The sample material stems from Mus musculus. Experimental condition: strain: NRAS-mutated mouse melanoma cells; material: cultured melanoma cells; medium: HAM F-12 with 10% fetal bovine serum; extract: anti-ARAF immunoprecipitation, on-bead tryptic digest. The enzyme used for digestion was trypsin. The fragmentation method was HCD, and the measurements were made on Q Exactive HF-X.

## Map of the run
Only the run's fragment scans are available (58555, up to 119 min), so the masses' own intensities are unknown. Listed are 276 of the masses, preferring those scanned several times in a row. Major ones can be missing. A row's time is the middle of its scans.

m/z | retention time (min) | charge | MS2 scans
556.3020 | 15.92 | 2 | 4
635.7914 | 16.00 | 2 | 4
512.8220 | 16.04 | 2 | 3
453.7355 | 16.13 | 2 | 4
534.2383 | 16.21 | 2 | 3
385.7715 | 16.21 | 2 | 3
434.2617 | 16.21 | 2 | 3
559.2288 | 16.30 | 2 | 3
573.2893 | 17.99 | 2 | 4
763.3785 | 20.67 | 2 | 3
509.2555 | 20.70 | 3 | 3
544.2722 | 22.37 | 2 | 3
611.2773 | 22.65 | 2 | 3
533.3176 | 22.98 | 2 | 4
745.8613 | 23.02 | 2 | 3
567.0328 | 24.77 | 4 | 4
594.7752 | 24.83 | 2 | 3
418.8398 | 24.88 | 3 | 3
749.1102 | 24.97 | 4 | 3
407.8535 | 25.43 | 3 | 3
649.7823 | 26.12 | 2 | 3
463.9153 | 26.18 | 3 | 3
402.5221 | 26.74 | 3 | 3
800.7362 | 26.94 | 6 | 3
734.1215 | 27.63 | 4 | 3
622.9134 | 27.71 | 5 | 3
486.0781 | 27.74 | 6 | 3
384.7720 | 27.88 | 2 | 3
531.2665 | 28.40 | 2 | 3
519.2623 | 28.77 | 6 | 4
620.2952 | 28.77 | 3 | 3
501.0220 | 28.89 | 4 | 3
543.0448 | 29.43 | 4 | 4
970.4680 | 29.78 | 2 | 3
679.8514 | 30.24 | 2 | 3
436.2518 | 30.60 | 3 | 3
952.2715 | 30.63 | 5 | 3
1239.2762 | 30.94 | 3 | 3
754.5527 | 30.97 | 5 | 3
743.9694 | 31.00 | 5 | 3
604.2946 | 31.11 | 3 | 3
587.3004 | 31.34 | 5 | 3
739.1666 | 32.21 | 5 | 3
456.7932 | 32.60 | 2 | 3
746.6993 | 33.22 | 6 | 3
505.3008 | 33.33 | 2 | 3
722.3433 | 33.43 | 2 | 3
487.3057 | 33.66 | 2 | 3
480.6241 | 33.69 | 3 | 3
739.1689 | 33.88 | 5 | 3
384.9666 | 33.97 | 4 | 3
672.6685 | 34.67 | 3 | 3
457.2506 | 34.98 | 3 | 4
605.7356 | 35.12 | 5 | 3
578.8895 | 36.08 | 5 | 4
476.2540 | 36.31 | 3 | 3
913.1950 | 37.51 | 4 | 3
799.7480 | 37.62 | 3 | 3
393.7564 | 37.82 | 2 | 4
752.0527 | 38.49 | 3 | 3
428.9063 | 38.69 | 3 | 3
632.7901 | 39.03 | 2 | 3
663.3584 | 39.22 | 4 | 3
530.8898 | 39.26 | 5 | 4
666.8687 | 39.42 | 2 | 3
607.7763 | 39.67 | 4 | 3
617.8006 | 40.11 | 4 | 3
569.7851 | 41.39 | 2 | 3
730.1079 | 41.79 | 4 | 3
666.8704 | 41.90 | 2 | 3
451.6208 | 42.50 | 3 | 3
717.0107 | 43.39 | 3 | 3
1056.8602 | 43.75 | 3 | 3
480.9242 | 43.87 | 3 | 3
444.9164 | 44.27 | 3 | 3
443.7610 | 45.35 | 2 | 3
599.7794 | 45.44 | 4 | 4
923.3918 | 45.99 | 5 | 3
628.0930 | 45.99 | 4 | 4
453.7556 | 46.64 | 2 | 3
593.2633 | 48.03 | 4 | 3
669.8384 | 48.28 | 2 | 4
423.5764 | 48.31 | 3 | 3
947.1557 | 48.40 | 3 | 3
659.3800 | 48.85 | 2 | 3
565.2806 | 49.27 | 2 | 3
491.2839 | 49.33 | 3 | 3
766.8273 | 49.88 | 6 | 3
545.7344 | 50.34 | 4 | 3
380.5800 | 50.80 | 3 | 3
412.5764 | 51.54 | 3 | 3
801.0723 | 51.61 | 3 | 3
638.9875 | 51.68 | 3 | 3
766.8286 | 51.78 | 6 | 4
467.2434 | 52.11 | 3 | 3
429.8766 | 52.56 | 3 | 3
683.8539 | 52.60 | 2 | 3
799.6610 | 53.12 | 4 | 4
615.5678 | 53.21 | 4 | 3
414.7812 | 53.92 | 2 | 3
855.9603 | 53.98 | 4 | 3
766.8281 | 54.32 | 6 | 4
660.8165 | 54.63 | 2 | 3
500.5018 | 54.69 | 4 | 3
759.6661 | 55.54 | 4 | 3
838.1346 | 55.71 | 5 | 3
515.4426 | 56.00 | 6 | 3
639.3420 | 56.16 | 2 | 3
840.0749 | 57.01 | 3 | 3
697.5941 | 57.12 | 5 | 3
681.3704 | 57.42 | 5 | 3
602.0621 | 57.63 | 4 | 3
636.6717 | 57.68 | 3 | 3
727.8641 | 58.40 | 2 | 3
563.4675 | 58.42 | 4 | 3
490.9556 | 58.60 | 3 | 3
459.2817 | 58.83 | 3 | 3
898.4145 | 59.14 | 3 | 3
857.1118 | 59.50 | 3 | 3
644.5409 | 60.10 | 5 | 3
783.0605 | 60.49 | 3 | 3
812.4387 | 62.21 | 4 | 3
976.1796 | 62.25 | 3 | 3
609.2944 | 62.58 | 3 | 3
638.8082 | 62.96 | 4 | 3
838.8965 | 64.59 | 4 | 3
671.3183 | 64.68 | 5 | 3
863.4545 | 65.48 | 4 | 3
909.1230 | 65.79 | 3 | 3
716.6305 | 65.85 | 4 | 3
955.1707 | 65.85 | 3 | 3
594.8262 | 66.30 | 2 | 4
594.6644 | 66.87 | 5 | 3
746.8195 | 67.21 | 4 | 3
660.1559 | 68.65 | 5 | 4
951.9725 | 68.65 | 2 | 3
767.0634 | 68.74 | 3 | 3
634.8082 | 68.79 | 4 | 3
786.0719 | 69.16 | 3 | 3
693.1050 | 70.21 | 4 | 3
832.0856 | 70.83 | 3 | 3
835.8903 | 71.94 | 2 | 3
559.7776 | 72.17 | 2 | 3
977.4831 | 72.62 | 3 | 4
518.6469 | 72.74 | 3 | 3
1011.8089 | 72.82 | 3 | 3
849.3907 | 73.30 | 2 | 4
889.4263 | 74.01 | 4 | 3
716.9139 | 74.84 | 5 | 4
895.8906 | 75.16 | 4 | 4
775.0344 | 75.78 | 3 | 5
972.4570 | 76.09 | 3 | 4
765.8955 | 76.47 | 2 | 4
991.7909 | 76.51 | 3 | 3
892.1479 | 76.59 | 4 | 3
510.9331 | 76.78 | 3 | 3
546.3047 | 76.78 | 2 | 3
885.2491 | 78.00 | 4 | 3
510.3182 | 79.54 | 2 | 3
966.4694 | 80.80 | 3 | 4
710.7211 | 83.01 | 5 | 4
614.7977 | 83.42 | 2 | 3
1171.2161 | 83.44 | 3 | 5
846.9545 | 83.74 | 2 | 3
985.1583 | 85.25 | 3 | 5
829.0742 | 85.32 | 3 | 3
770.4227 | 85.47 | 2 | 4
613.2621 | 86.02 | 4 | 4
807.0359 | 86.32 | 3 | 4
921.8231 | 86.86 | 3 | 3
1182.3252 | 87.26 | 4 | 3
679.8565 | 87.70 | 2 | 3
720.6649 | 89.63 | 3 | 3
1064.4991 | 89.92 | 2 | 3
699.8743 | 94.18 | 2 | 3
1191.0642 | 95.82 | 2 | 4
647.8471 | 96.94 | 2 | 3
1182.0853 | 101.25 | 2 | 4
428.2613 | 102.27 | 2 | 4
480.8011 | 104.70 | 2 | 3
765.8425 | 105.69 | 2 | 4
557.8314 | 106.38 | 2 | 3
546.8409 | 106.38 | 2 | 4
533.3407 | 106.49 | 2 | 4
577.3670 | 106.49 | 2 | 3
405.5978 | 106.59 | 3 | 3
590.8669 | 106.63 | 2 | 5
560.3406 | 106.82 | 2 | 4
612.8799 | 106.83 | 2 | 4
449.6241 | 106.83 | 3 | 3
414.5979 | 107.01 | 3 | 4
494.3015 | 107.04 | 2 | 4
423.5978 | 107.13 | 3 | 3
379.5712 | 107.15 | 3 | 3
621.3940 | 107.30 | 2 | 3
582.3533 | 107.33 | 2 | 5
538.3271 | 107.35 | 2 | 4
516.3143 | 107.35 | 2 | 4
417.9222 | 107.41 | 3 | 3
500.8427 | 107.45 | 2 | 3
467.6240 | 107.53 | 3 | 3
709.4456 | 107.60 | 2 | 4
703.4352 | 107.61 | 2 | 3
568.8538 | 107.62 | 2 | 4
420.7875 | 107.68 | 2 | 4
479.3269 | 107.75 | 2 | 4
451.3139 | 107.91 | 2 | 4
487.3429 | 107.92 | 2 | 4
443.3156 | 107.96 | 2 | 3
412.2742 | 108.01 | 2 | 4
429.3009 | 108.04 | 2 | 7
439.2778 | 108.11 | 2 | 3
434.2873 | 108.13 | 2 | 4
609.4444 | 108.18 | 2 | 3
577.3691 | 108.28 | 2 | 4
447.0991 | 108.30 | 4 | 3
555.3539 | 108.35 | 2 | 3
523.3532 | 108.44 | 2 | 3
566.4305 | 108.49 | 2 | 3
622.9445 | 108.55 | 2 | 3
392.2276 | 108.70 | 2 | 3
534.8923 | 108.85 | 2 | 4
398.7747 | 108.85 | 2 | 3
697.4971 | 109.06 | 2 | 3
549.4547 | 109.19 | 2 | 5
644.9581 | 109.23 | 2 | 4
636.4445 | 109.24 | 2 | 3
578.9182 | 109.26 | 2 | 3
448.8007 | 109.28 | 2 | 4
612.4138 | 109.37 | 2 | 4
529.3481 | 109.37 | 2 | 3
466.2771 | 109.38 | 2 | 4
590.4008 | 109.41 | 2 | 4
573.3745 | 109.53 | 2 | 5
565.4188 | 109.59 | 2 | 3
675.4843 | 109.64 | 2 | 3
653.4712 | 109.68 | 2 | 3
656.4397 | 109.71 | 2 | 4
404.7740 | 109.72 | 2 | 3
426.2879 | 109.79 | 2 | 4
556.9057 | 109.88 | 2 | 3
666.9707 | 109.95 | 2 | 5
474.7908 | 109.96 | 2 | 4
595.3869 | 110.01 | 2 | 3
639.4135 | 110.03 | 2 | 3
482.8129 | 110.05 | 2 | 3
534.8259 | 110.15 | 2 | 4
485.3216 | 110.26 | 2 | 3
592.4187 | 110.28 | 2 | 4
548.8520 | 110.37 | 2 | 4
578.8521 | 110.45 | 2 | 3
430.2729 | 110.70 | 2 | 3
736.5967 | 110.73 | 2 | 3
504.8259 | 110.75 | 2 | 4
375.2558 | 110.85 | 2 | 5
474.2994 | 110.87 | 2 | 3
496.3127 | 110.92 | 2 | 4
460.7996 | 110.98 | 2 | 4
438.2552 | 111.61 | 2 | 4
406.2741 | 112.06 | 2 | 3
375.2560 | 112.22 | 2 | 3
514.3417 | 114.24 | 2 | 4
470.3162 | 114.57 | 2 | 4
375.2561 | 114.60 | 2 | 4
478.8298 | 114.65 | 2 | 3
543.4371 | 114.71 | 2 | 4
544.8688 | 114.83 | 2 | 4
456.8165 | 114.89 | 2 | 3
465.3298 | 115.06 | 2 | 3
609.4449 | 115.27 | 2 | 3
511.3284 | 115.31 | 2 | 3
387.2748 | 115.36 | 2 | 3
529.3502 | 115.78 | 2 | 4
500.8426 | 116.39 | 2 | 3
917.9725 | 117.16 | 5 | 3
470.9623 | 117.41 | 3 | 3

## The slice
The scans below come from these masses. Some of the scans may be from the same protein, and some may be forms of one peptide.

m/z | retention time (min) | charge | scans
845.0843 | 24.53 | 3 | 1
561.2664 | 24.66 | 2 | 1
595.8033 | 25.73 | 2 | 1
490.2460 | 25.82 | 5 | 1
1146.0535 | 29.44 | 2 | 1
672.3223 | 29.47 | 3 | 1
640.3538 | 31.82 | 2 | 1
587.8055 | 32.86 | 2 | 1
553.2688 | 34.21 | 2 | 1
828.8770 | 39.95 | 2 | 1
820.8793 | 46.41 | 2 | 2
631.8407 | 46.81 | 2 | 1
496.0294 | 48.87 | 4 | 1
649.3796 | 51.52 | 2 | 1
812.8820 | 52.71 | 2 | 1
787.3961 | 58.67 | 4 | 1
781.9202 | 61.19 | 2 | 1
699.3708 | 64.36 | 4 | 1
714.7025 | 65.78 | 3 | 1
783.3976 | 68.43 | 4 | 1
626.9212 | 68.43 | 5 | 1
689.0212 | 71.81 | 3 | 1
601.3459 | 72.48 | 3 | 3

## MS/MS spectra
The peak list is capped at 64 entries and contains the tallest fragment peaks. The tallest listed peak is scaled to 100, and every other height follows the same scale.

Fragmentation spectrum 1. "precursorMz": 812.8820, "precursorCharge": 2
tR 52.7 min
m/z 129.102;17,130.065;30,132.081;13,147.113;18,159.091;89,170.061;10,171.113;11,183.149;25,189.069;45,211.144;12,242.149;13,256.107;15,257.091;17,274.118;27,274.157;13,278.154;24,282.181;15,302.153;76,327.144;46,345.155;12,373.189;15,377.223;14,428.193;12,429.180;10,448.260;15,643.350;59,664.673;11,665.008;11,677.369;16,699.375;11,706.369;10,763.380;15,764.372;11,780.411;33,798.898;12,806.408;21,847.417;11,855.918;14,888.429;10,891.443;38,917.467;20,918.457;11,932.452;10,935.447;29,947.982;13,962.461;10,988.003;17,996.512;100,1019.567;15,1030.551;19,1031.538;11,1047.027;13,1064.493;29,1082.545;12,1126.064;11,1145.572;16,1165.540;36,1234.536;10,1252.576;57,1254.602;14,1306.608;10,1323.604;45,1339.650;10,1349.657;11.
Peaks accounted for: y1 +K at 147.113 | y2 +M at 278.154 | y3 +V at 377.223 | y4 +A at 448.260 | y6 +TQ at 677.369 | y7 +E at 806.408 | y8 +E at 935.447 | y9 +E at 1064.493 | y10 +T at 1165.540 | y11 +S at 1252.576 | y12 +A at 1323.604 | b2 +MG at 189.069 | b3 +I at 302.153 | b4 +A at 373.189 | y1-H2O at 129.102 | a3 at 274.157 | int(GIA) at 242.149
Ranking: {"MGIASTEEETQAVMK": "secure, 99%"}

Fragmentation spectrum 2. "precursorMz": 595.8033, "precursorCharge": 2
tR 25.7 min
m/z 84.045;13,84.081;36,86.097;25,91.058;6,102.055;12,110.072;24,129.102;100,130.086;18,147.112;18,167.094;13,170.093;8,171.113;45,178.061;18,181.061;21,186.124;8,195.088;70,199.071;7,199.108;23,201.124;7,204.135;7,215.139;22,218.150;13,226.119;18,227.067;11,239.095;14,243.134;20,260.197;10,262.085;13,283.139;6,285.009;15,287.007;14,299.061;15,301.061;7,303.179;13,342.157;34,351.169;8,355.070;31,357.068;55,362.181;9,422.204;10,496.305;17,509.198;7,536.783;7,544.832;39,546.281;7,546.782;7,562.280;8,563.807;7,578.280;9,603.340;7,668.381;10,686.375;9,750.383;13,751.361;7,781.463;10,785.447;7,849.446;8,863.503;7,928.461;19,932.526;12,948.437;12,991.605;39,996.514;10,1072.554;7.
Peaks accounted for: y1 +K at 147.112 | y2 +G at 204.135 | y3 +M(ox) at 351.169 | y4 +A at 422.204 | y7 +TQV at 750.383 | y8 +V at 849.446 | y9 +F at 996.514 | b2 +GH at 195.088 | b3 +F at 342.157 | y1-H2O at 129.102 | y1-NH3 at 130.086 | y2-H2O at 186.124 | y8-CH4SO at 785.447 | a2 at 167.094 | immonium Q-NH3 at 84.045 | immonium K-NH3 at 84.081 | immonium H at 110.072
Ranking: {"GHFVTQVAM(ox)GK": "secure, 99%"}

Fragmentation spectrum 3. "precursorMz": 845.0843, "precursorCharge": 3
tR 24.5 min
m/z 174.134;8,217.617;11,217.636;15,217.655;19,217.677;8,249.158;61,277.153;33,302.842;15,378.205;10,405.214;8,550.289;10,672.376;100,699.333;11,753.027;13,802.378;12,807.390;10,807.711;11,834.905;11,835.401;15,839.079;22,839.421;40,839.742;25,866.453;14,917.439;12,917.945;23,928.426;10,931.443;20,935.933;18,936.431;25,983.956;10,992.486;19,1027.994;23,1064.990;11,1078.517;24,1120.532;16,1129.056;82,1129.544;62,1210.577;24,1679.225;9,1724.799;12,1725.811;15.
Peaks accounted for: y6 at 672.376 | y8 +GH at 866.453 | y16 2+ at 834.905 | y18 2+ +SD at 935.933 | y19 2+ +L at 992.486 | y20 2+ +A at 1027.994 | y21 2+ +T at 1078.517 | y22 2+ +T at 1129.056 | y22 3+ at 753.027 | y23 2+ +Y at 1210.577 | y23 3+ at 807.390 | b2 +IY at 277.153 | b3 +T at 378.205 | b5 +TA at 550.289 | b17 at 1724.799 | b18 2+ +H at 931.443 | y19-NH3 2+ at 983.956 | y22-NH3 2+ at 1120.532 | a2 at 249.158 | parent-H2O 3+ at 839.079 | parent-NH3 3+ at 839.421 | y16 2+ M+1 at 835.401 | y18 2+ M+1 at 936.431 | b17 M+1 at 1725.811
Ranking: {"IYTTALSDRDQAGSSTGHPASRNK": "probable, 90%"}

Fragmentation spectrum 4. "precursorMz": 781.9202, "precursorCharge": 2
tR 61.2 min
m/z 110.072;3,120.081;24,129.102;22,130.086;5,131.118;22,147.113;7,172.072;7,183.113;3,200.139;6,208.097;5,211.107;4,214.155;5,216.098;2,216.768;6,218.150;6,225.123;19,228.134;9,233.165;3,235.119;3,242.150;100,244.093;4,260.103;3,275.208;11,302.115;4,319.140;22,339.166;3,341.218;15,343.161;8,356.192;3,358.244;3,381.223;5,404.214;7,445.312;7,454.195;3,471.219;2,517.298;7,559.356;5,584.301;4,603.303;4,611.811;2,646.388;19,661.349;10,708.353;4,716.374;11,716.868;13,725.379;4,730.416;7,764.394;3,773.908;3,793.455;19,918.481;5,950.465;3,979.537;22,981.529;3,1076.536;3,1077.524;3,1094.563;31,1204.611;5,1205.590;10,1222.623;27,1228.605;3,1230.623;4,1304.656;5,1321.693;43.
Peaks accounted for: y1 +K at 147.113 | y2 +K at 275.208 | y4 +GI at 445.312 | y5 +N at 559.356 | y6 +S at 646.388 | y7 +F at 793.455 | y8 +W at 979.537 | y9 +D at 1094.563 | y10 +Q at 1222.623 | y10 2+ at 611.811 | y11 +V at 1321.693 | y11 2+ at 661.349 | y12 2+ +Q at 725.379 | b2 +IQ at 242.150 | b3 +V at 341.218 | b5 +QD at 584.301 | y1-H2O at 129.102 | y1-NH3 at 130.086 | y10-H2O at 1204.611 | y10-NH3 at 1205.590 | y10-NH3 2+ at 603.303 | y11-NH3 at 1304.656 | y12-H2O 2+ at 716.374 | y12-NH3 2+ at 716.868 | b2-NH3 at 225.123 | a2 at 214.155 | int(NG) at 172.072 | int(QV-CO) at 200.139 | int(QD-CO) at 216.098 | int(QV) at 228.134 | int(QD) at 244.093 | int(DW) at 302.115 | int(VQD) at 343.161 | int(QVQ) at 356.192 | int(QVQD) at 471.219 | immonium F at 120.081
Ranking: {"IQVQDWFSNGIKK": "secure, 99%"}

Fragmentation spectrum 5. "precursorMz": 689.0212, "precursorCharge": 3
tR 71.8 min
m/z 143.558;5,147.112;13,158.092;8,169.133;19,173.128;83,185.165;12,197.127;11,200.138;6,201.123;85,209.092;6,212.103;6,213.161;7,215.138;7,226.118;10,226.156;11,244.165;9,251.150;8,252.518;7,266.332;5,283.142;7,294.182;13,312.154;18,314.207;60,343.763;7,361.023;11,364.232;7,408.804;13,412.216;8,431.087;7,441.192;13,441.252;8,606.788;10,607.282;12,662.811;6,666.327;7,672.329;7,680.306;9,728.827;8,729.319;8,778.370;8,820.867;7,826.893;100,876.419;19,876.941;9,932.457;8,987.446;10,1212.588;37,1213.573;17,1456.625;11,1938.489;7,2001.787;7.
Peaks accounted for: y1 +K at 147.112 | y2 +F at 294.182 | y3 +F at 441.252 | y8 at 987.446 | y10 +PK at 1212.588 | y10 2+ at 606.788 | y12 2+ +DE at 728.827 | y13 2+ +V at 778.370 | y14 2+ +P at 826.893 | y15 2+ +V at 876.419 | b2 +SL at 201.123 | b3 +L at 314.207 | y11-NH3 2+ at 662.811 | a2 at 173.128 | int(VP-CO) at 169.133 | int(LV-CO) at 185.165 | int(VP) at 197.127 | int(LV) at 213.161 | int(PK) at 226.156 | int(PVD) at 312.154
Ranking: {"SLLVPVDEPKTNTDDFFK": "secure, 99%"}

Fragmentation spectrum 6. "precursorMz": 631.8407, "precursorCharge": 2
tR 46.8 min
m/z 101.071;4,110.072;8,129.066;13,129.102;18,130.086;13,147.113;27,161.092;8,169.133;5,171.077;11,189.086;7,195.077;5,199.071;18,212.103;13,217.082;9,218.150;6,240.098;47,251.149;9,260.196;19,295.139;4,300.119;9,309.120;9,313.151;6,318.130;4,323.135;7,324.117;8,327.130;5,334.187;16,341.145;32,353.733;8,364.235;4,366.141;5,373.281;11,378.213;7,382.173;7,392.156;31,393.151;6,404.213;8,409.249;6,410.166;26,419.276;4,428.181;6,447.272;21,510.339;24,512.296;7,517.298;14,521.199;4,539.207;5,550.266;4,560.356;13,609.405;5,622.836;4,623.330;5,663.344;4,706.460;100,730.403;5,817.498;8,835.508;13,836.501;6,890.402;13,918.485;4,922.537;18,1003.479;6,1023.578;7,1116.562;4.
Peaks accounted for: y1 +K at 147.113 | y2 +L at 260.196 | y3 +I at 373.281 | y4 +H at 510.339 | y5 +V at 609.405 | y6 +P at 706.460 | y6 2+ at 353.733 | y7 +E at 835.508 | y8 +S at 922.537 | y9 +T at 1023.578 | y9 2+ at 512.296 | b2 +(pyro)-QQ at 240.098 | b3 +T at 341.145 | b4 +S at 428.181 | b8 at 890.402 | b9 +I at 1003.479 | b10 +L at 1116.562 | y1-H2O at 129.102 | y1-NH3 at 130.086 | y7-H2O at 817.498 | y7-H2O 2+ at 409.249 | b3-H2O at 323.135 | b3-NH3 at 324.117 | b4-H2O at 410.166 | b5-H2O at 539.207 | b10-NH3 2+ at 550.266 | a2 at 212.103 | a3 at 313.151 | parent-H2O 2+ at 622.836 | parent-NH3 2+ at 623.330 | int(TS-CO) at 161.092 | int(TS-H2O) at 171.077 | int(TS) at 189.086 | int(SE-H2O) at 199.071 | int(SE) at 217.082 | int(HI) at 251.149 | int(TSE-H2O) at 300.119 | int(TSE) at 318.130 | int(PVH) at 334.187 | int(HIL) at 364.235 | int(PVHI) at 447.272 | int(PVHIL) at 560.356 | immonium Q at 101.071 | immonium H at 110.072
Ranking: {"(pyro)-QQTSEPVHILK": "secure, 99%"}

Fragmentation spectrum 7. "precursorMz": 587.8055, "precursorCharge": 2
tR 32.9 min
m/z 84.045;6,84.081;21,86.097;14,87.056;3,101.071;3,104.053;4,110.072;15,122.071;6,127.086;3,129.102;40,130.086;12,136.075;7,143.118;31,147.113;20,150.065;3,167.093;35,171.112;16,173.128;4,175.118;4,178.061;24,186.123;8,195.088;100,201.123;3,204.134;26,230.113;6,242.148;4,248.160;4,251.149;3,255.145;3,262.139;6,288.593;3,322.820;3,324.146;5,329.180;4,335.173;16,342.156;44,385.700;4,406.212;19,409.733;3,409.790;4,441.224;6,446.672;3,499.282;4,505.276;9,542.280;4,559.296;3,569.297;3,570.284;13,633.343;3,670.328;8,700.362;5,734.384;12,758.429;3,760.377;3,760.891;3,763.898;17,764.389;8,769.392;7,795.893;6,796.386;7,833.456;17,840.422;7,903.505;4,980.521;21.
Compared with scan 2, this peptide measures about 16.00 Da lighter. Recurring here: scan 2's b2, b3, y1 and y2. Shifted by that mass: that scan's y3 to 335.173, y4 to 406.212, y7 to 734.384, y8 to 833.456, y9 to 980.521.
Peaks accounted for: y1 +K at 147.113 | y2 +G at 204.134 | y3 +M at 335.173 | y4 +A at 406.212 | y5 +V at 505.276 | y6 +Q at 633.343 | y7 +T at 734.384 | y8 +V at 833.456 | y9 +F at 980.521 | y10 2+ +H at 559.296 | b2 +GH at 195.088 | b3 +F at 342.156 | b4 +V at 441.224 | b5 +T at 542.280 | b6 +Q at 670.328 | b7 +V at 769.392 | y1-H2O at 129.102 | y1-NH3 at 130.086 | y2-H2O at 186.123 | b3-H2O at 324.146 | a2 at 167.093 | int(VA-CO) at 143.118 | int(VA) at 171.112 | int(VT-CO) at 173.128 | int(VT) at 201.123 | int(TQ) at 230.113 | int(VTQ) at 329.180 | immonium Q-NH3 at 84.045 | immonium K-NH3 at 84.081 | immonium Q at 101.071 | immonium M at 104.053 | immonium H at 110.072
Ranking: {"GHFVTQVAMGK": "secure, 99%"}

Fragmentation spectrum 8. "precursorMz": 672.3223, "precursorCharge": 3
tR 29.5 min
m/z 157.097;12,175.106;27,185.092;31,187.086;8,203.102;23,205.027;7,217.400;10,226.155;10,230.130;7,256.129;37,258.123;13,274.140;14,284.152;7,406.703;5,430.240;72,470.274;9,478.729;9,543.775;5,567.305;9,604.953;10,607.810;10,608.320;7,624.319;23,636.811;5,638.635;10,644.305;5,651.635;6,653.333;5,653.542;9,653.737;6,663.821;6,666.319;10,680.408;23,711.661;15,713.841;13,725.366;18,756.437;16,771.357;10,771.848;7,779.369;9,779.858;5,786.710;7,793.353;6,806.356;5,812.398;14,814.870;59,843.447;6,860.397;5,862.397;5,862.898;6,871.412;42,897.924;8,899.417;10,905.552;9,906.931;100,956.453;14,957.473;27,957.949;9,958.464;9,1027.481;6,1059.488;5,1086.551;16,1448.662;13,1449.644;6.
Peaks accounted for: y4 at 430.240 | y5 +H at 567.305 | y5 2+ at 284.152 | y6 +G at 624.319 | y7 +T at 725.366 | y8 +S at 812.398 | y8 2+ at 406.703 | y10 +GS at 956.453 | y10 2+ at 478.729 | y11 +A at 1027.481 | y14 2+ +RDQ at 713.841 | y15 2+ +D at 771.357 | y16 2+ +S at 814.870 | y17 2+ +L at 871.412 | y18 2+ +A at 906.931 | y18 3+ at 604.953 | y19 3+ +T at 638.635 | b2 +TT at 203.102 | b3 +A at 274.140 | b15 at 1448.662 | b16 2+ +H at 793.353 | y16-NH3 2+ at 806.356 | y17-H2O 2+ at 862.397 | y17-NH3 2+ at 862.898 | y18-H2O 2+ at 897.924 | b2-H2O at 185.092 | b3-H2O at 256.129 | a2 at 175.106 | parent-H2O 3+ at 666.319
Ranking: {"TTALSDRDQAGSSTGHPASR": "secure, 99%"}

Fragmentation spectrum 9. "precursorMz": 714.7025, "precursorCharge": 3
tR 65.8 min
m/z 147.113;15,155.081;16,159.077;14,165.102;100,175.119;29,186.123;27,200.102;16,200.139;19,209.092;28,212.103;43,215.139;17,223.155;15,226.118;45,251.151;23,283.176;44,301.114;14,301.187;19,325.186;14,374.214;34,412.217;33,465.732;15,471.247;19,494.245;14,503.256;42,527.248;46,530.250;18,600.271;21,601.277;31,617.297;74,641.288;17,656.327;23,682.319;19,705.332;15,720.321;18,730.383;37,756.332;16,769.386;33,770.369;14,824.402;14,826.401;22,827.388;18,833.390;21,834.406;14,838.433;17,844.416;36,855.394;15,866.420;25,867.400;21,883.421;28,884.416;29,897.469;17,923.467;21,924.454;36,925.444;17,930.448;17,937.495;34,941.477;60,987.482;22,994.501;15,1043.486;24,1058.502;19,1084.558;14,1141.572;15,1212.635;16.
Peaks accounted for: y1 +R at 175.119 | y5 at 720.321 | y7 +PI at 930.448 | y7 2+ at 465.732 | y8 +G at 987.482 | y8 2+ at 494.245 | y9 +A at 1058.502 | b8 at 838.433 | b9 +V at 937.495 | b10 +F at 1084.558 | b12 +AG at 1212.635 | y5-CH4SO at 656.327 | y17-H2O 2+ at 941.477 | a2 at 215.139
Ranking: {"LEDGRGPLVFAGPIFM(ox)NHR": "probable, 90%"}

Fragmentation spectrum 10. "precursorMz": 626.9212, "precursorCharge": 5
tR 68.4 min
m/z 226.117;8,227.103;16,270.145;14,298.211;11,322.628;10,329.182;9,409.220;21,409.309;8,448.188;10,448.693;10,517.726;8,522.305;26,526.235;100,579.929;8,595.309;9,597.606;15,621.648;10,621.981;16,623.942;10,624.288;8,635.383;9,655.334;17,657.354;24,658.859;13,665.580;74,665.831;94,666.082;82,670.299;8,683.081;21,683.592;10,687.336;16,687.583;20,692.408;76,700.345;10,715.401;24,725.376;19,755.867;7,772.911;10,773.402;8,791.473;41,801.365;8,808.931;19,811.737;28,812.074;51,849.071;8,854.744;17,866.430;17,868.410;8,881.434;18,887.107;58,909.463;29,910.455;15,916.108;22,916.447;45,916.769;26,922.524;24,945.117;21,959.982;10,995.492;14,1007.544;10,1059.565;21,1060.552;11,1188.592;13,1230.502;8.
Peaks accounted for: y3 +FSR at 409.220 | y4 +I at 522.305 | y5 +I at 635.383 | y6 +G at 692.408 | y7 +V at 791.473 | y8 +M at 922.524 | y9 +H at 1059.565 | y11 2+ +KE at 658.859 | y12 2+ +L at 715.401 | y13 2+ +D at 772.911 | y16 2+ +SDA at 909.463 | y17 2+ +T at 959.982 | y18 2+ +A at 995.492 | y21 2+ +EEK at 1188.592 | y22 3+ +G at 811.737 | y23 3+ +E at 854.744 | y24 3+ +P at 887.107 | y25 3+ +S at 916.108 | y26 3+ +S at 945.117 | b3 +ALL at 298.211 | b9-H2O at 866.430 | int(EKA) at 329.182 | int(PEGEEK) at 670.299 | y22 3+ M+1 at 812.074 | y25 3+ M+1 at 916.447
Ranking: {"ALLSSPEGEEKATSDADLKEHMVGIIFSR": "secure, 99%"}

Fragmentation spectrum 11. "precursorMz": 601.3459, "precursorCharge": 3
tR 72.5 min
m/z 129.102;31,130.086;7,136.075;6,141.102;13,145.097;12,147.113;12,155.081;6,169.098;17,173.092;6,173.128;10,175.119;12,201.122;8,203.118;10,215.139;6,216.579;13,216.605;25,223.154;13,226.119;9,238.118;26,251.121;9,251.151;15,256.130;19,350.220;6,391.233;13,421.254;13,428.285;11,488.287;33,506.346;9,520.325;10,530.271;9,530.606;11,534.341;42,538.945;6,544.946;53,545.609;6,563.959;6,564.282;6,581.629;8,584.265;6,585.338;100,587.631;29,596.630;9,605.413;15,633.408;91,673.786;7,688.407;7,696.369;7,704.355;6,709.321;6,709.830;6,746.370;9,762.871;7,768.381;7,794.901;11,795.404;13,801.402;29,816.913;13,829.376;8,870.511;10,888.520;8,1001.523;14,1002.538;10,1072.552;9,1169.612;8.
Peaks accounted for: y1 +K at 147.113 | y3 +PF at 391.233 | y4 +P at 488.287 | y5 +P at 585.338 | y7 +SE at 801.402 | y9 +SI at 1001.523 | y10 +A at 1072.552 | y11 +P at 1169.612 | b2 +HI at 251.151 | b4 +IG at 421.254 | b5 +L at 534.341 | b6 +V at 633.408 | b9 +PAS at 888.520 | y1-H2O at 129.102 | y1-NH3 at 130.086 | y6-H2O at 696.369 | b9-H2O at 870.511 | a2 at 223.154 | a5 at 506.346 | a6 at 605.413 | int(PA-CO) at 141.102 | int(PA) at 169.098 | int(SI-CO) at 173.128 | int(SI) at 201.122 | int(PAS-H2O) at 238.118 | int(PAS) at 256.130
Ranking: {"HIIGLVPASISEPPPFK": "secure, 99%"}

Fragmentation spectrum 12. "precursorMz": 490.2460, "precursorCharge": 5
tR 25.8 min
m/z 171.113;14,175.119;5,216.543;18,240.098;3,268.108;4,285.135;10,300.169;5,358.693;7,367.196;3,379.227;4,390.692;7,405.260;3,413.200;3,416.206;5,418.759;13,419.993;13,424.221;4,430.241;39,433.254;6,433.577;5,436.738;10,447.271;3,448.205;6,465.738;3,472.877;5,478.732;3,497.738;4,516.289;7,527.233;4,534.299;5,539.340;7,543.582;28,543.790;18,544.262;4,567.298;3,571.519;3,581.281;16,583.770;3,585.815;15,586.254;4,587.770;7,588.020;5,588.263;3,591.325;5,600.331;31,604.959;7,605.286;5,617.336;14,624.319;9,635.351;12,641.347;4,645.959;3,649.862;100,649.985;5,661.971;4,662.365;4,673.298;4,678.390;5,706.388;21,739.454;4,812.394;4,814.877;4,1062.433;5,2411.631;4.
Compared with scan 8, this peptide measures about 432.25 Da heavier. The peaks in common include scan 8's y4, y5, y6, y8, y10 2+, y16 2+ and y18 3+. Shifted by that mass: that scan's b2 to 635.351 (b5 here), b3 to 706.388 (b6 here).
Peaks accounted for: y1 +R at 175.119 | y4 +PAS at 430.241 | y5 +H at 567.298 | y6 +G at 624.319 | y8 +ST at 812.394 | y10 2+ +GS at 478.732 | y16 2+ at 814.877 | y16 3+ at 543.582 | y17 3+ +L at 581.281 | y18 3+ +A at 604.959 | b3 +RIY at 433.254 | b4 +T at 534.299 | b5 +T at 635.351 | b6 +A at 706.388 | b4-H2O at 516.289 | b5-H2O at 617.336 | a3 at 405.260 | a6 at 678.390
Ranking: {"RIYTTALSDRDQAGSSTGHPASR": "secure, 99%"}

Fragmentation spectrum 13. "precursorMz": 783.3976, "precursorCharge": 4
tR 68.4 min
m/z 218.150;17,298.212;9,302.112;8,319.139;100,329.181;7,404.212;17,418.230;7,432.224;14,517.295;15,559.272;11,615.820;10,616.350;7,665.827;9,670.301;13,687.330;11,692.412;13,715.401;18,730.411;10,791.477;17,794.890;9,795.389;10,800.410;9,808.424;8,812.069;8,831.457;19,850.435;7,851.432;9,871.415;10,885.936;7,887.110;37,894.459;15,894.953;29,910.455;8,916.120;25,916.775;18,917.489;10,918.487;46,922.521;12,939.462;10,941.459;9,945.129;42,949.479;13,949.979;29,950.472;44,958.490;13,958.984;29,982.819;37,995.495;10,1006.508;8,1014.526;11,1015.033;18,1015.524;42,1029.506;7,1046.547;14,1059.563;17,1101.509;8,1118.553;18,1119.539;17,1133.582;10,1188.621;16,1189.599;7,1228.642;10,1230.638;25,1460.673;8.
Same neutral mass as scan 10, at another charge and at about the same time. Recurring here: that scan's y7, y8, y9, y12 2+, y18 2+, y24 3+, y25 3+ and y26 3+.
Peaks accounted for: y6 at 692.412 | y7 +V at 791.477 | y8 +M at 922.521 | y9 +H at 1059.563 | y10 +E at 1188.621 | y12 2+ +LK at 715.401 | y14 2+ +AD at 808.424 | y18 2+ at 995.495 | y24 3+ at 887.110 | y25 3+ +S at 916.120 | y26 3+ +S at 945.129 | y27 3+ +L at 982.819 | b3 +ALL at 298.212 | int(EKA) at 329.181 | int(PEGEEK) at 670.301
Ranking: {"ALLSSPEGEEKATSDADLKEHMVGIIFSR": "probable, 90%"}
Likely interfering peptide: NGFIQSLKDDPSQSTNVLGEAK, charge 3, m/z 783.40; its peaks: y2 at 218.150 | b3 at 319.139 | y4 at 404.212 | b4 at 432.224 | y5 at 517.295 | y7 at 730.411 | y8 at 831.457 | y9 at 918.487 | y10 at 1046.547 | b10 at 1118.553 | y11 at 1133.582 | y12 at 1230.638

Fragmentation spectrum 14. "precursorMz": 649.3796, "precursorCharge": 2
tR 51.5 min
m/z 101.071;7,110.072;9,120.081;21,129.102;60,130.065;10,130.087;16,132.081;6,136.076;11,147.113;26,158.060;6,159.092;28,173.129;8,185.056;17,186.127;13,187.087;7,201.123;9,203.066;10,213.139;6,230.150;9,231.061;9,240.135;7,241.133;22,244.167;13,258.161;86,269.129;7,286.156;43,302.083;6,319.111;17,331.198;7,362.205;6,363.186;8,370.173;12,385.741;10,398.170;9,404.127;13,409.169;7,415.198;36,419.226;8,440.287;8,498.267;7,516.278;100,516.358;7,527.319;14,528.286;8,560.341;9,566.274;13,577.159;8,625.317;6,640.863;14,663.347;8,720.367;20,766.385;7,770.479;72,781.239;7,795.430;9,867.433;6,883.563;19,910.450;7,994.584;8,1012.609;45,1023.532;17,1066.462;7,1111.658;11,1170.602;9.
Peaks accounted for: y1 +K at 147.113 | y2 +P at 244.167 | y3 +S at 331.198 | y5 +TK at 560.341 | y7 +PI at 770.479 | y7 2+ at 385.741 | y8 +L at 883.563 | y9 +E at 1012.609 | b2 +WV at 286.156 | b3 +E at 415.198 | b4 +L at 528.286 | y1-H2O at 129.102 | y1-NH3 at 130.087 | a2 at 258.161 | parent-NH3 2+ at 640.863 | int(TK) at 230.150 | int(PITK) at 440.287 | int(PITKS) at 527.319 | immonium W at 159.092
Ranking: {"WVELPITKSPK": "secure, 99%"}
Likely interfering peptide: KFLDGIYVSEK, charge 2, m/z 649.85; its peaks: y3 at 363.186 | y5 at 625.317 | y7 at 795.430 | y8 at 910.450 | y9 at 1023.532 | y10 at 1170.602

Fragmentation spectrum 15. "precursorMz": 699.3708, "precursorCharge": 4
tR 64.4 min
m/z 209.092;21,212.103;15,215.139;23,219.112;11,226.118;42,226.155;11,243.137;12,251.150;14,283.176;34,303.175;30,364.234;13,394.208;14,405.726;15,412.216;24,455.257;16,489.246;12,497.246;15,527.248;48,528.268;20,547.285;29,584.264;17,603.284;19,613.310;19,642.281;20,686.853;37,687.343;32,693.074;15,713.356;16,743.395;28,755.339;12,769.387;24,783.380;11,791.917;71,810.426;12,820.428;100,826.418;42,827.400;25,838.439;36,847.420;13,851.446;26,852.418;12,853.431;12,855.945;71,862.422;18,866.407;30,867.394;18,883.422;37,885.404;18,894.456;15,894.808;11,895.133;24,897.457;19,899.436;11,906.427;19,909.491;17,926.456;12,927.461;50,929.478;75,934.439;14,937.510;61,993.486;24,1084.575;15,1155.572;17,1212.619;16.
Compared with scan 9, the neutral mass is about 652.37 Da heavier. Shared peaks include that scan's b8, b9, b10 and b12. Shifted by that mass, divided by the ion's charge: scan 9's y7 2+ to 791.917 (y13 2+ here), y8 2+ to 820.428 (y14 2+ here).
Peaks accounted for: y10 2+ at 613.310 | y11 2+ +F at 686.853 | y12 2+ +I at 743.395 | y13 2+ +P at 791.917 | y14 2+ +G at 820.428 | y14 3+ at 547.285 | y15 2+ +A at 855.945 | y16 2+ +F at 929.478 | y23 3+ at 851.446 | y24 3+ +E at 894.456 | b2 +LE at 243.137 | b8 at 838.439 | b9 +V at 937.510 | b10 +F at 1084.575 | b12 +AG at 1212.619 | y15-NH3 2+ at 847.420 | a2 at 215.139 | int(FA) at 219.112 | int(AGP) at 226.118
Ranking: {"LEDGRGPLVFAGPIFMNHREQALAR": "probable, 90%"}

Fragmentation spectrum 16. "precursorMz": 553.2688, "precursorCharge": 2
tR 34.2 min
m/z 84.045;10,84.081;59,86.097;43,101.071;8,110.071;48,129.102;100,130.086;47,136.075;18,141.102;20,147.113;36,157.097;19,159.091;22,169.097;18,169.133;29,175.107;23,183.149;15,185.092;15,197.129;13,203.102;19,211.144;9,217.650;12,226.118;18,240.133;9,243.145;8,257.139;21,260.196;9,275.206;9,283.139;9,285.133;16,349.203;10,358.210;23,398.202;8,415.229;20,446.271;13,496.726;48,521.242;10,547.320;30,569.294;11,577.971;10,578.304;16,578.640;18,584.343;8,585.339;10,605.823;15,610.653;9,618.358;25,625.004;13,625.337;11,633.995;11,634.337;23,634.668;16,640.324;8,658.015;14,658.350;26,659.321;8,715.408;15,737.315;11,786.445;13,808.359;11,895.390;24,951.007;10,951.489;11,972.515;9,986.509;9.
Peaks accounted for: y4 at 521.242 | y6 +TD at 737.315 | y7 +A at 808.359 | y8 +S at 895.390 | y9 2+ +P at 496.726 | b2 +LP at 211.144 | a2 at 183.149 | immonium Q-NH3 at 84.045 | immonium L/I at 86.097 | immonium Q at 101.071
Ranking: {"LPSATDMQSR": "probable, 90%"}

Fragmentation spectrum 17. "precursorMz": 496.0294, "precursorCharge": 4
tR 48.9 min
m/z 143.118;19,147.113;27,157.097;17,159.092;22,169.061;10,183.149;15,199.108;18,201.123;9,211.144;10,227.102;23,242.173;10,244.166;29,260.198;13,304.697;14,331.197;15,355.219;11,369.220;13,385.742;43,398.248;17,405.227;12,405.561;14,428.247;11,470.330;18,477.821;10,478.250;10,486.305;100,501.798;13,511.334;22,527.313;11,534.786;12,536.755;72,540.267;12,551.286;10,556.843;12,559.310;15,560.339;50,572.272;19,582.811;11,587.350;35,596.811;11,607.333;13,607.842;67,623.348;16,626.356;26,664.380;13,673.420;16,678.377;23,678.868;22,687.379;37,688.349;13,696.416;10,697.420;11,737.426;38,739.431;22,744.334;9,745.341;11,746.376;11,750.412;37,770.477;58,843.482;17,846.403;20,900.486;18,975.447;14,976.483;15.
Peaks accounted for: y1 +K at 147.113 | y2 +P at 244.166 | y3 +S at 331.197 | y5 +TK at 560.339 | y6 +I at 673.420 | y7 +P at 770.477 | y7 2+ at 385.742 | y3-H2O 2+ at 157.097 | b2-NH3 at 169.061 | b11-H2O 2+ at 540.267 | b12-H2O 2+ at 596.811 | immonium W at 159.092
Ranking: {"QGGPSAGKWVELPITKSPK via the M+1 peak": "probable, 90%"}

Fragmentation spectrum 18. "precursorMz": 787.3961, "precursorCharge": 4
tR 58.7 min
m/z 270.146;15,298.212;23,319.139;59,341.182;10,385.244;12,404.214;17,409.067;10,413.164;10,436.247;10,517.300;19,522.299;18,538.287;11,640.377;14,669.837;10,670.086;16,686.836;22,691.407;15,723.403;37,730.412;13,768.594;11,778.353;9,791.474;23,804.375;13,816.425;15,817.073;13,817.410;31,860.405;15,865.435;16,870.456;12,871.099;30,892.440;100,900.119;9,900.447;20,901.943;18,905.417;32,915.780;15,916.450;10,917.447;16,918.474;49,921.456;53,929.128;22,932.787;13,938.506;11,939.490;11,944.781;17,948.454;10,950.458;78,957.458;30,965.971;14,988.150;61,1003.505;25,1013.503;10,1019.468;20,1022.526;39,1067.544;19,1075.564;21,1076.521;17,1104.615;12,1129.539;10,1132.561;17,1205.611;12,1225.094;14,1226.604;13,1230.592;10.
Against scan 10, this peptide measures about 15.99 Da heavier. Shared peaks include that scan's b3, y4 and y7. Shifted by that mass, divided by the ion's charge: that scan's y8 to 938.506, y9 to 1075.564, y12 2+ to 723.403, y16 2+ to 917.447, y18 2+ to 1003.505.
Peaks accounted for: y4 at 522.299 | y7 +VGI at 791.474 | y8 +M(ox) at 938.506 | y9 +H at 1075.564 | y9 2+ at 538.287 | y12 2+ +LKE at 723.403 | y14 2+ +AD at 816.425 | y16 2+ +SD at 917.447 | y18 2+ +AT at 1003.505 | y19 2+ +K at 1067.544 | y22 2+ +GEE at 1225.094 | y22 3+ at 817.073 | y24 3+ +PE at 892.440 | y25 3+ +S at 921.456 | y26 3+ +S at 950.458 | y27 3+ +L at 988.150 | b3 +ALL at 298.212 | b4 +S at 385.244 | y15-NH3 2+ at 865.435 | int(PEGE) at 413.164 | y22 3+ M+1 at 817.410
Ranking: {"ALLSSPEGEEKATSDADLKEHM(ox)VGIIFSR": "secure, 99%"}

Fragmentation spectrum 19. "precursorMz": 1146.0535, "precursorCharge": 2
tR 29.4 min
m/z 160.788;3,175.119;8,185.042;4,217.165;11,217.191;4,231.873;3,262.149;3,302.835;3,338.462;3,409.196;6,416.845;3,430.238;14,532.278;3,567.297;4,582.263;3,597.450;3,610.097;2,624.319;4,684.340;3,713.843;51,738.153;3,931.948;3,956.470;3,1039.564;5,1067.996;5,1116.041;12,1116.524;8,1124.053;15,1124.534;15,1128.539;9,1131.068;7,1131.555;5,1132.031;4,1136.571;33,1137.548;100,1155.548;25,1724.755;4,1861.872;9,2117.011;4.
Against scan 12, the neutral mass is about 156.10 Da lighter. Recurring here: scan 12's y1, y4, y5 and y6.
Peaks accounted for: y1 +R at 175.119 | y2 +S at 262.149 | y4 +PA at 430.238 | y5 +H at 567.297 | y6 +G at 624.319 | y10 at 956.470 | y12 +QA at 1155.548 | y14 2+ +RD at 713.843 | b10 at 1136.571 | b18 at 1861.872 | b21 +PAS at 2117.011 | b5-H2O at 532.278 | parent-NH3 2+ at 1137.548
Ranking: {"IYTTALSDRDQAGSSTGHPASR": "probable, 90%"}

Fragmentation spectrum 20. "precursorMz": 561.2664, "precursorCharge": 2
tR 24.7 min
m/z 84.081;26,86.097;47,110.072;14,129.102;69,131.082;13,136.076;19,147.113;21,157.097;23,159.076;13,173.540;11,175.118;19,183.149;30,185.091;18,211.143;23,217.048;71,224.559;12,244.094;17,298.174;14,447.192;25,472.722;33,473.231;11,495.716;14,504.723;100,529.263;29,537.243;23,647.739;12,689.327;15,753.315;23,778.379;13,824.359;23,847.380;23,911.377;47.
Against scan 16, this peptide measures about 16.00 Da heavier. The peaks in common include that scan's b2. Moved by the same mass, divided by the ion's charge: that scan's y4 to 537.243, y6 to 753.315, y7 to 824.359, y8 to 911.377, y9 2+ to 504.723.
Peaks accounted for: y1 +R at 175.118 | y4 +M(ox)QS at 537.243 | y6 +TD at 753.315 | y7 +A at 824.359 | y8 +S at 911.377 | y9 2+ +P at 504.723 | b2 +LP at 211.143 | b3 +S at 298.174 | y8-H2O 2+ at 447.192 | y9-CH4SO 2+ at 472.722 | y9-H2O 2+ at 495.716 | a2 at 183.149 | parent-CH4SO 2+ at 529.263 | int(SA-CO) at 131.082 | int(PS-CO) at 157.097 | int(SA) at 159.076 | int(PS) at 185.091 | immonium L/I at 86.097
Ranking: {"LPSATDM(ox)QSR": "secure, 99%"}

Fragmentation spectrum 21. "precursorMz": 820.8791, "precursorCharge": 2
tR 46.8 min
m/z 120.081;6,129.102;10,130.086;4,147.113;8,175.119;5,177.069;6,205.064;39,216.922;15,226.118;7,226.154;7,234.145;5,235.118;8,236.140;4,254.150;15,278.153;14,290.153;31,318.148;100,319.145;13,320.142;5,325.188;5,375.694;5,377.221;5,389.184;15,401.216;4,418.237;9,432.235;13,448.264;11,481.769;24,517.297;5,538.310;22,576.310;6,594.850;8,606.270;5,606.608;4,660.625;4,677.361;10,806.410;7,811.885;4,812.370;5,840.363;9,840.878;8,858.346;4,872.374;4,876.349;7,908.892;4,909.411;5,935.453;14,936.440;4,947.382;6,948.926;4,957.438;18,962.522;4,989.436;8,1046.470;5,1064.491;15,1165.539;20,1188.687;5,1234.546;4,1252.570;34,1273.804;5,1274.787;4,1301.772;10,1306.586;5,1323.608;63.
Against scan 1, this peptide measures about 15.99 Da heavier. Shared peaks include scan 1's y3, y6, y7, y8, y9, y10, y11 and y12. Moved by the same mass: that scan's b2 to 205.064, b3 to 318.148, b4 to 389.184.
Peaks accounted for: y1 +K at 147.113 | y2 +M at 278.153 | y3 +V at 377.221 | y6 +TQA at 677.361 | y7 +E at 806.410 | y8 +E at 935.453 | y9 +E at 1064.491 | y10 +T at 1165.539 | y11 +S at 1252.570 | y12 +A at 1323.608 | b2 +M(ox)G at 205.064 | b3 +I at 318.148 | b4 +A at 389.184 | y1-H2O at 129.102 | y1-NH3 at 130.086 | y12-NH3 at 1306.586 | b3-CH4SO at 254.150 | b4-CH4SO at 325.188 | a2 at 177.069 | a3 at 290.153 | parent-NH3 2+ at 812.370
Ranking: {"M(ox)GIASTEEETQAVMK": "secure, 99%"}

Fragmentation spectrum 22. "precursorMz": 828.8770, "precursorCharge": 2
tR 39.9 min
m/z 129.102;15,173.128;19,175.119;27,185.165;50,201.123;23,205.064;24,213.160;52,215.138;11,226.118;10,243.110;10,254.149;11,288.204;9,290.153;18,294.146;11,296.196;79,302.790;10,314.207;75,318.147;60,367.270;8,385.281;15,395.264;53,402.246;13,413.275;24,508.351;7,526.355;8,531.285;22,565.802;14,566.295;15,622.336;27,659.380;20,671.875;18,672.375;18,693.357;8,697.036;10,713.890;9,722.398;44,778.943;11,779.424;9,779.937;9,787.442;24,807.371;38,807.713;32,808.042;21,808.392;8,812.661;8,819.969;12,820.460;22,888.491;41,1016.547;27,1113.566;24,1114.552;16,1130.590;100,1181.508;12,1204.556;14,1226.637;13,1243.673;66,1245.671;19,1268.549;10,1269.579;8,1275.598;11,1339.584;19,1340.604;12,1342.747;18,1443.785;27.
Compared with scan 21, the neutral mass is about 16.00 Da heavier. Recurring here: scan 21's b2 and b3. Moved by the same mass: that scan's y2 to 294.146, y6 to 693.357, y11 to 1268.549, y12 to 1339.584.
Peaks accounted for: y2 +M(ox)K at 294.146 | y6 at 693.357 | y10 at 1181.508 | y11 +S at 1268.549 | y12 +A at 1339.584 | b2 +M(ox)G at 205.064 | b3 +I at 318.147 | y1-H2O at 129.102 | y11-CH4SO at 1204.556 | y12-CH4SO at 1275.598 | b3-CH4SO at 254.149 | a3 at 290.153
Ranking: {"M(ox)GIASTEEETQAVM(ox)K": "probable, 90%"}
Likely interfering peptide: VLTVINQTQKENLR, charge 2, m/z 828.48; its peaks: y1 at 175.119 | b2 at 213.160 | y2 at 288.204 | b3 at 314.207 | y3 at 402.246 | b4 at 413.275 | b5 at 526.355 | y4 at 531.285 | y5 at 659.380 | y6 at 787.442 | y7 at 888.491 | y8 at 1016.547 | y9 at 1130.590 | y10 at 1243.673 | y12 at 1443.785

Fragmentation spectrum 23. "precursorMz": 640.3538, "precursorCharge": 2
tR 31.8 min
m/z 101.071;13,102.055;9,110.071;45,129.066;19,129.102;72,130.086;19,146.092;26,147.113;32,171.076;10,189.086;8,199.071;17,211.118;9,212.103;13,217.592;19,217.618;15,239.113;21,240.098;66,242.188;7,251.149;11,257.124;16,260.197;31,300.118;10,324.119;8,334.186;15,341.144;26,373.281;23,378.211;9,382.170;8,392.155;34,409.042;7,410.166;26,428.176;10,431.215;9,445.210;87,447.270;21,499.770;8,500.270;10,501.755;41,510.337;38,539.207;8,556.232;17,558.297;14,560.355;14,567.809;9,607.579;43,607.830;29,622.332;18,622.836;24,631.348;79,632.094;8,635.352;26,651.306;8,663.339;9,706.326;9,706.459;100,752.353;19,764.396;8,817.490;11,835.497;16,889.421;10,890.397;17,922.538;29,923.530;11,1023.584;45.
Relative to scan 6, the neutral mass is about 17.03 Da heavier. Recurring here: scan 6's y1, y2, y3, y4, y6, y7, y8 and y9. Shifted by that mass: that scan's b2 to 257.124, b4 to 445.210.
Peaks accounted for: y1 +K at 147.113 | y2 +L at 260.197 | y3 +I at 373.281 | y4 +H at 510.337 | y6 +PV at 706.459 | y7 +E at 835.497 | y8 +S at 922.538 | y9 +T at 1023.584 | b2 +QQ at 257.124 | b4 +TS at 445.210 | y1-H2O at 129.102 | y1-NH3 at 130.086 | y2-H2O at 242.188 | y7-H2O at 817.490 | y10-NH3 2+ at 567.809 | b2-H2O at 239.113 | b2-NH3 at 240.098 | b3-NH3 at 341.144 | b4-NH3 at 428.176 | b5-H2O at 556.232 | b7-H2O at 752.353 | b8-H2O at 889.421 | b8-NH3 at 890.397 | b9-H2O 2+ at 501.755 | b10-H2O 2+ at 558.297 | a1 at 101.071 | parent-H2O 2+ at 631.348 | int(TS-H2O) at 171.076 | int(TS) at 189.086 | int(HI) at 251.149 | int(PVH) at 334.186 | int(PVHI) at 447.270 | int(PVHIL) at 560.355 | immonium E at 102.055 | immonium H at 110.071
Ranking: {"QQTSEPVHILK": "secure, 99%"}

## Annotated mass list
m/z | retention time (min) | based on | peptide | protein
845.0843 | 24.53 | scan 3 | IYTTALSDRDQAGSSTGHPASRNK | Mycbp2
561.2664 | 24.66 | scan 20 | LPSATDM(ox)QSR | Mycbp2
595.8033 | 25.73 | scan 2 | GHFVTQVAM(ox)GK | Mycbp2
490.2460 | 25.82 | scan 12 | RIYTTALSDRDQAGSSTGHPASR | Mycbp2
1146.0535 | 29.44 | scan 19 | IYTTALSDRDQAGSSTGHPASR | Mycbp2
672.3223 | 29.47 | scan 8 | TTALSDRDQAGSSTGHPASR | Mycbp2
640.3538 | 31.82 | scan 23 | QQTSEPVHILK | Mycbp2
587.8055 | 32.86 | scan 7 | GHFVTQVAMGK | Mycbp2
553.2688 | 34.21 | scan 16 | LPSATDMQSR | Mycbp2
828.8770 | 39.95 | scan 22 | M(ox)GIASTEEETQAVM(ox)K | Mycbp2
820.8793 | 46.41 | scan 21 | M(ox)GIASTEEETQAVMK | Mycbp2
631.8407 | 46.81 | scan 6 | (pyro)-QQTSEPVHILK | Mycbp2
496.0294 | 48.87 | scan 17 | QGGPSAGKWVELPITKSPK via the M+1 peak | Mycbp2
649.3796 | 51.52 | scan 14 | WVELPITKSPK | Mycbp2
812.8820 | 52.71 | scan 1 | MGIASTEEETQAVMK | Mycbp2
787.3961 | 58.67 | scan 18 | ALLSSPEGEEKATSDADLKEHM(ox)VGIIFSR | a variant or close relative of Mycbp2
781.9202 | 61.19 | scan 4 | IQVQDWFSNGIKK | Mycbp2
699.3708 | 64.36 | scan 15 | LEDGRGPLVFAGPIFMNHREQALAR | Mycbp2
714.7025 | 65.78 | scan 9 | LEDGRGPLVFAGPIFM(ox)NHR | Mycbp2
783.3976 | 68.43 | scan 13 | ALLSSPEGEEKATSDADLKEHMVGIIFSR | a variant or close relative of Mycbp2
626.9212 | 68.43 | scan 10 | ALLSSPEGEEKATSDADLKEHMVGIIFSR | a variant or close relative of Mycbp2
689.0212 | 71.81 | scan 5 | SLLVPVDEPKTNTDDFFK | a variant or close relative of Mycbp2
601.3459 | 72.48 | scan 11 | HIIGLVPASISEPPPFK | Mycbp2

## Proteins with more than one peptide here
- Scans 1, 2, 3, 4, 5, 6, 7, 8, 9, 10, 11, 12, 13, 14, 15, 16, 17, 18, 19, 20, 21, 22 and 23: 16 peptides of E3 ubiquitin-protein ligase MYCBP2 (Mycbp2, Q7TPH6) or of its close relatives.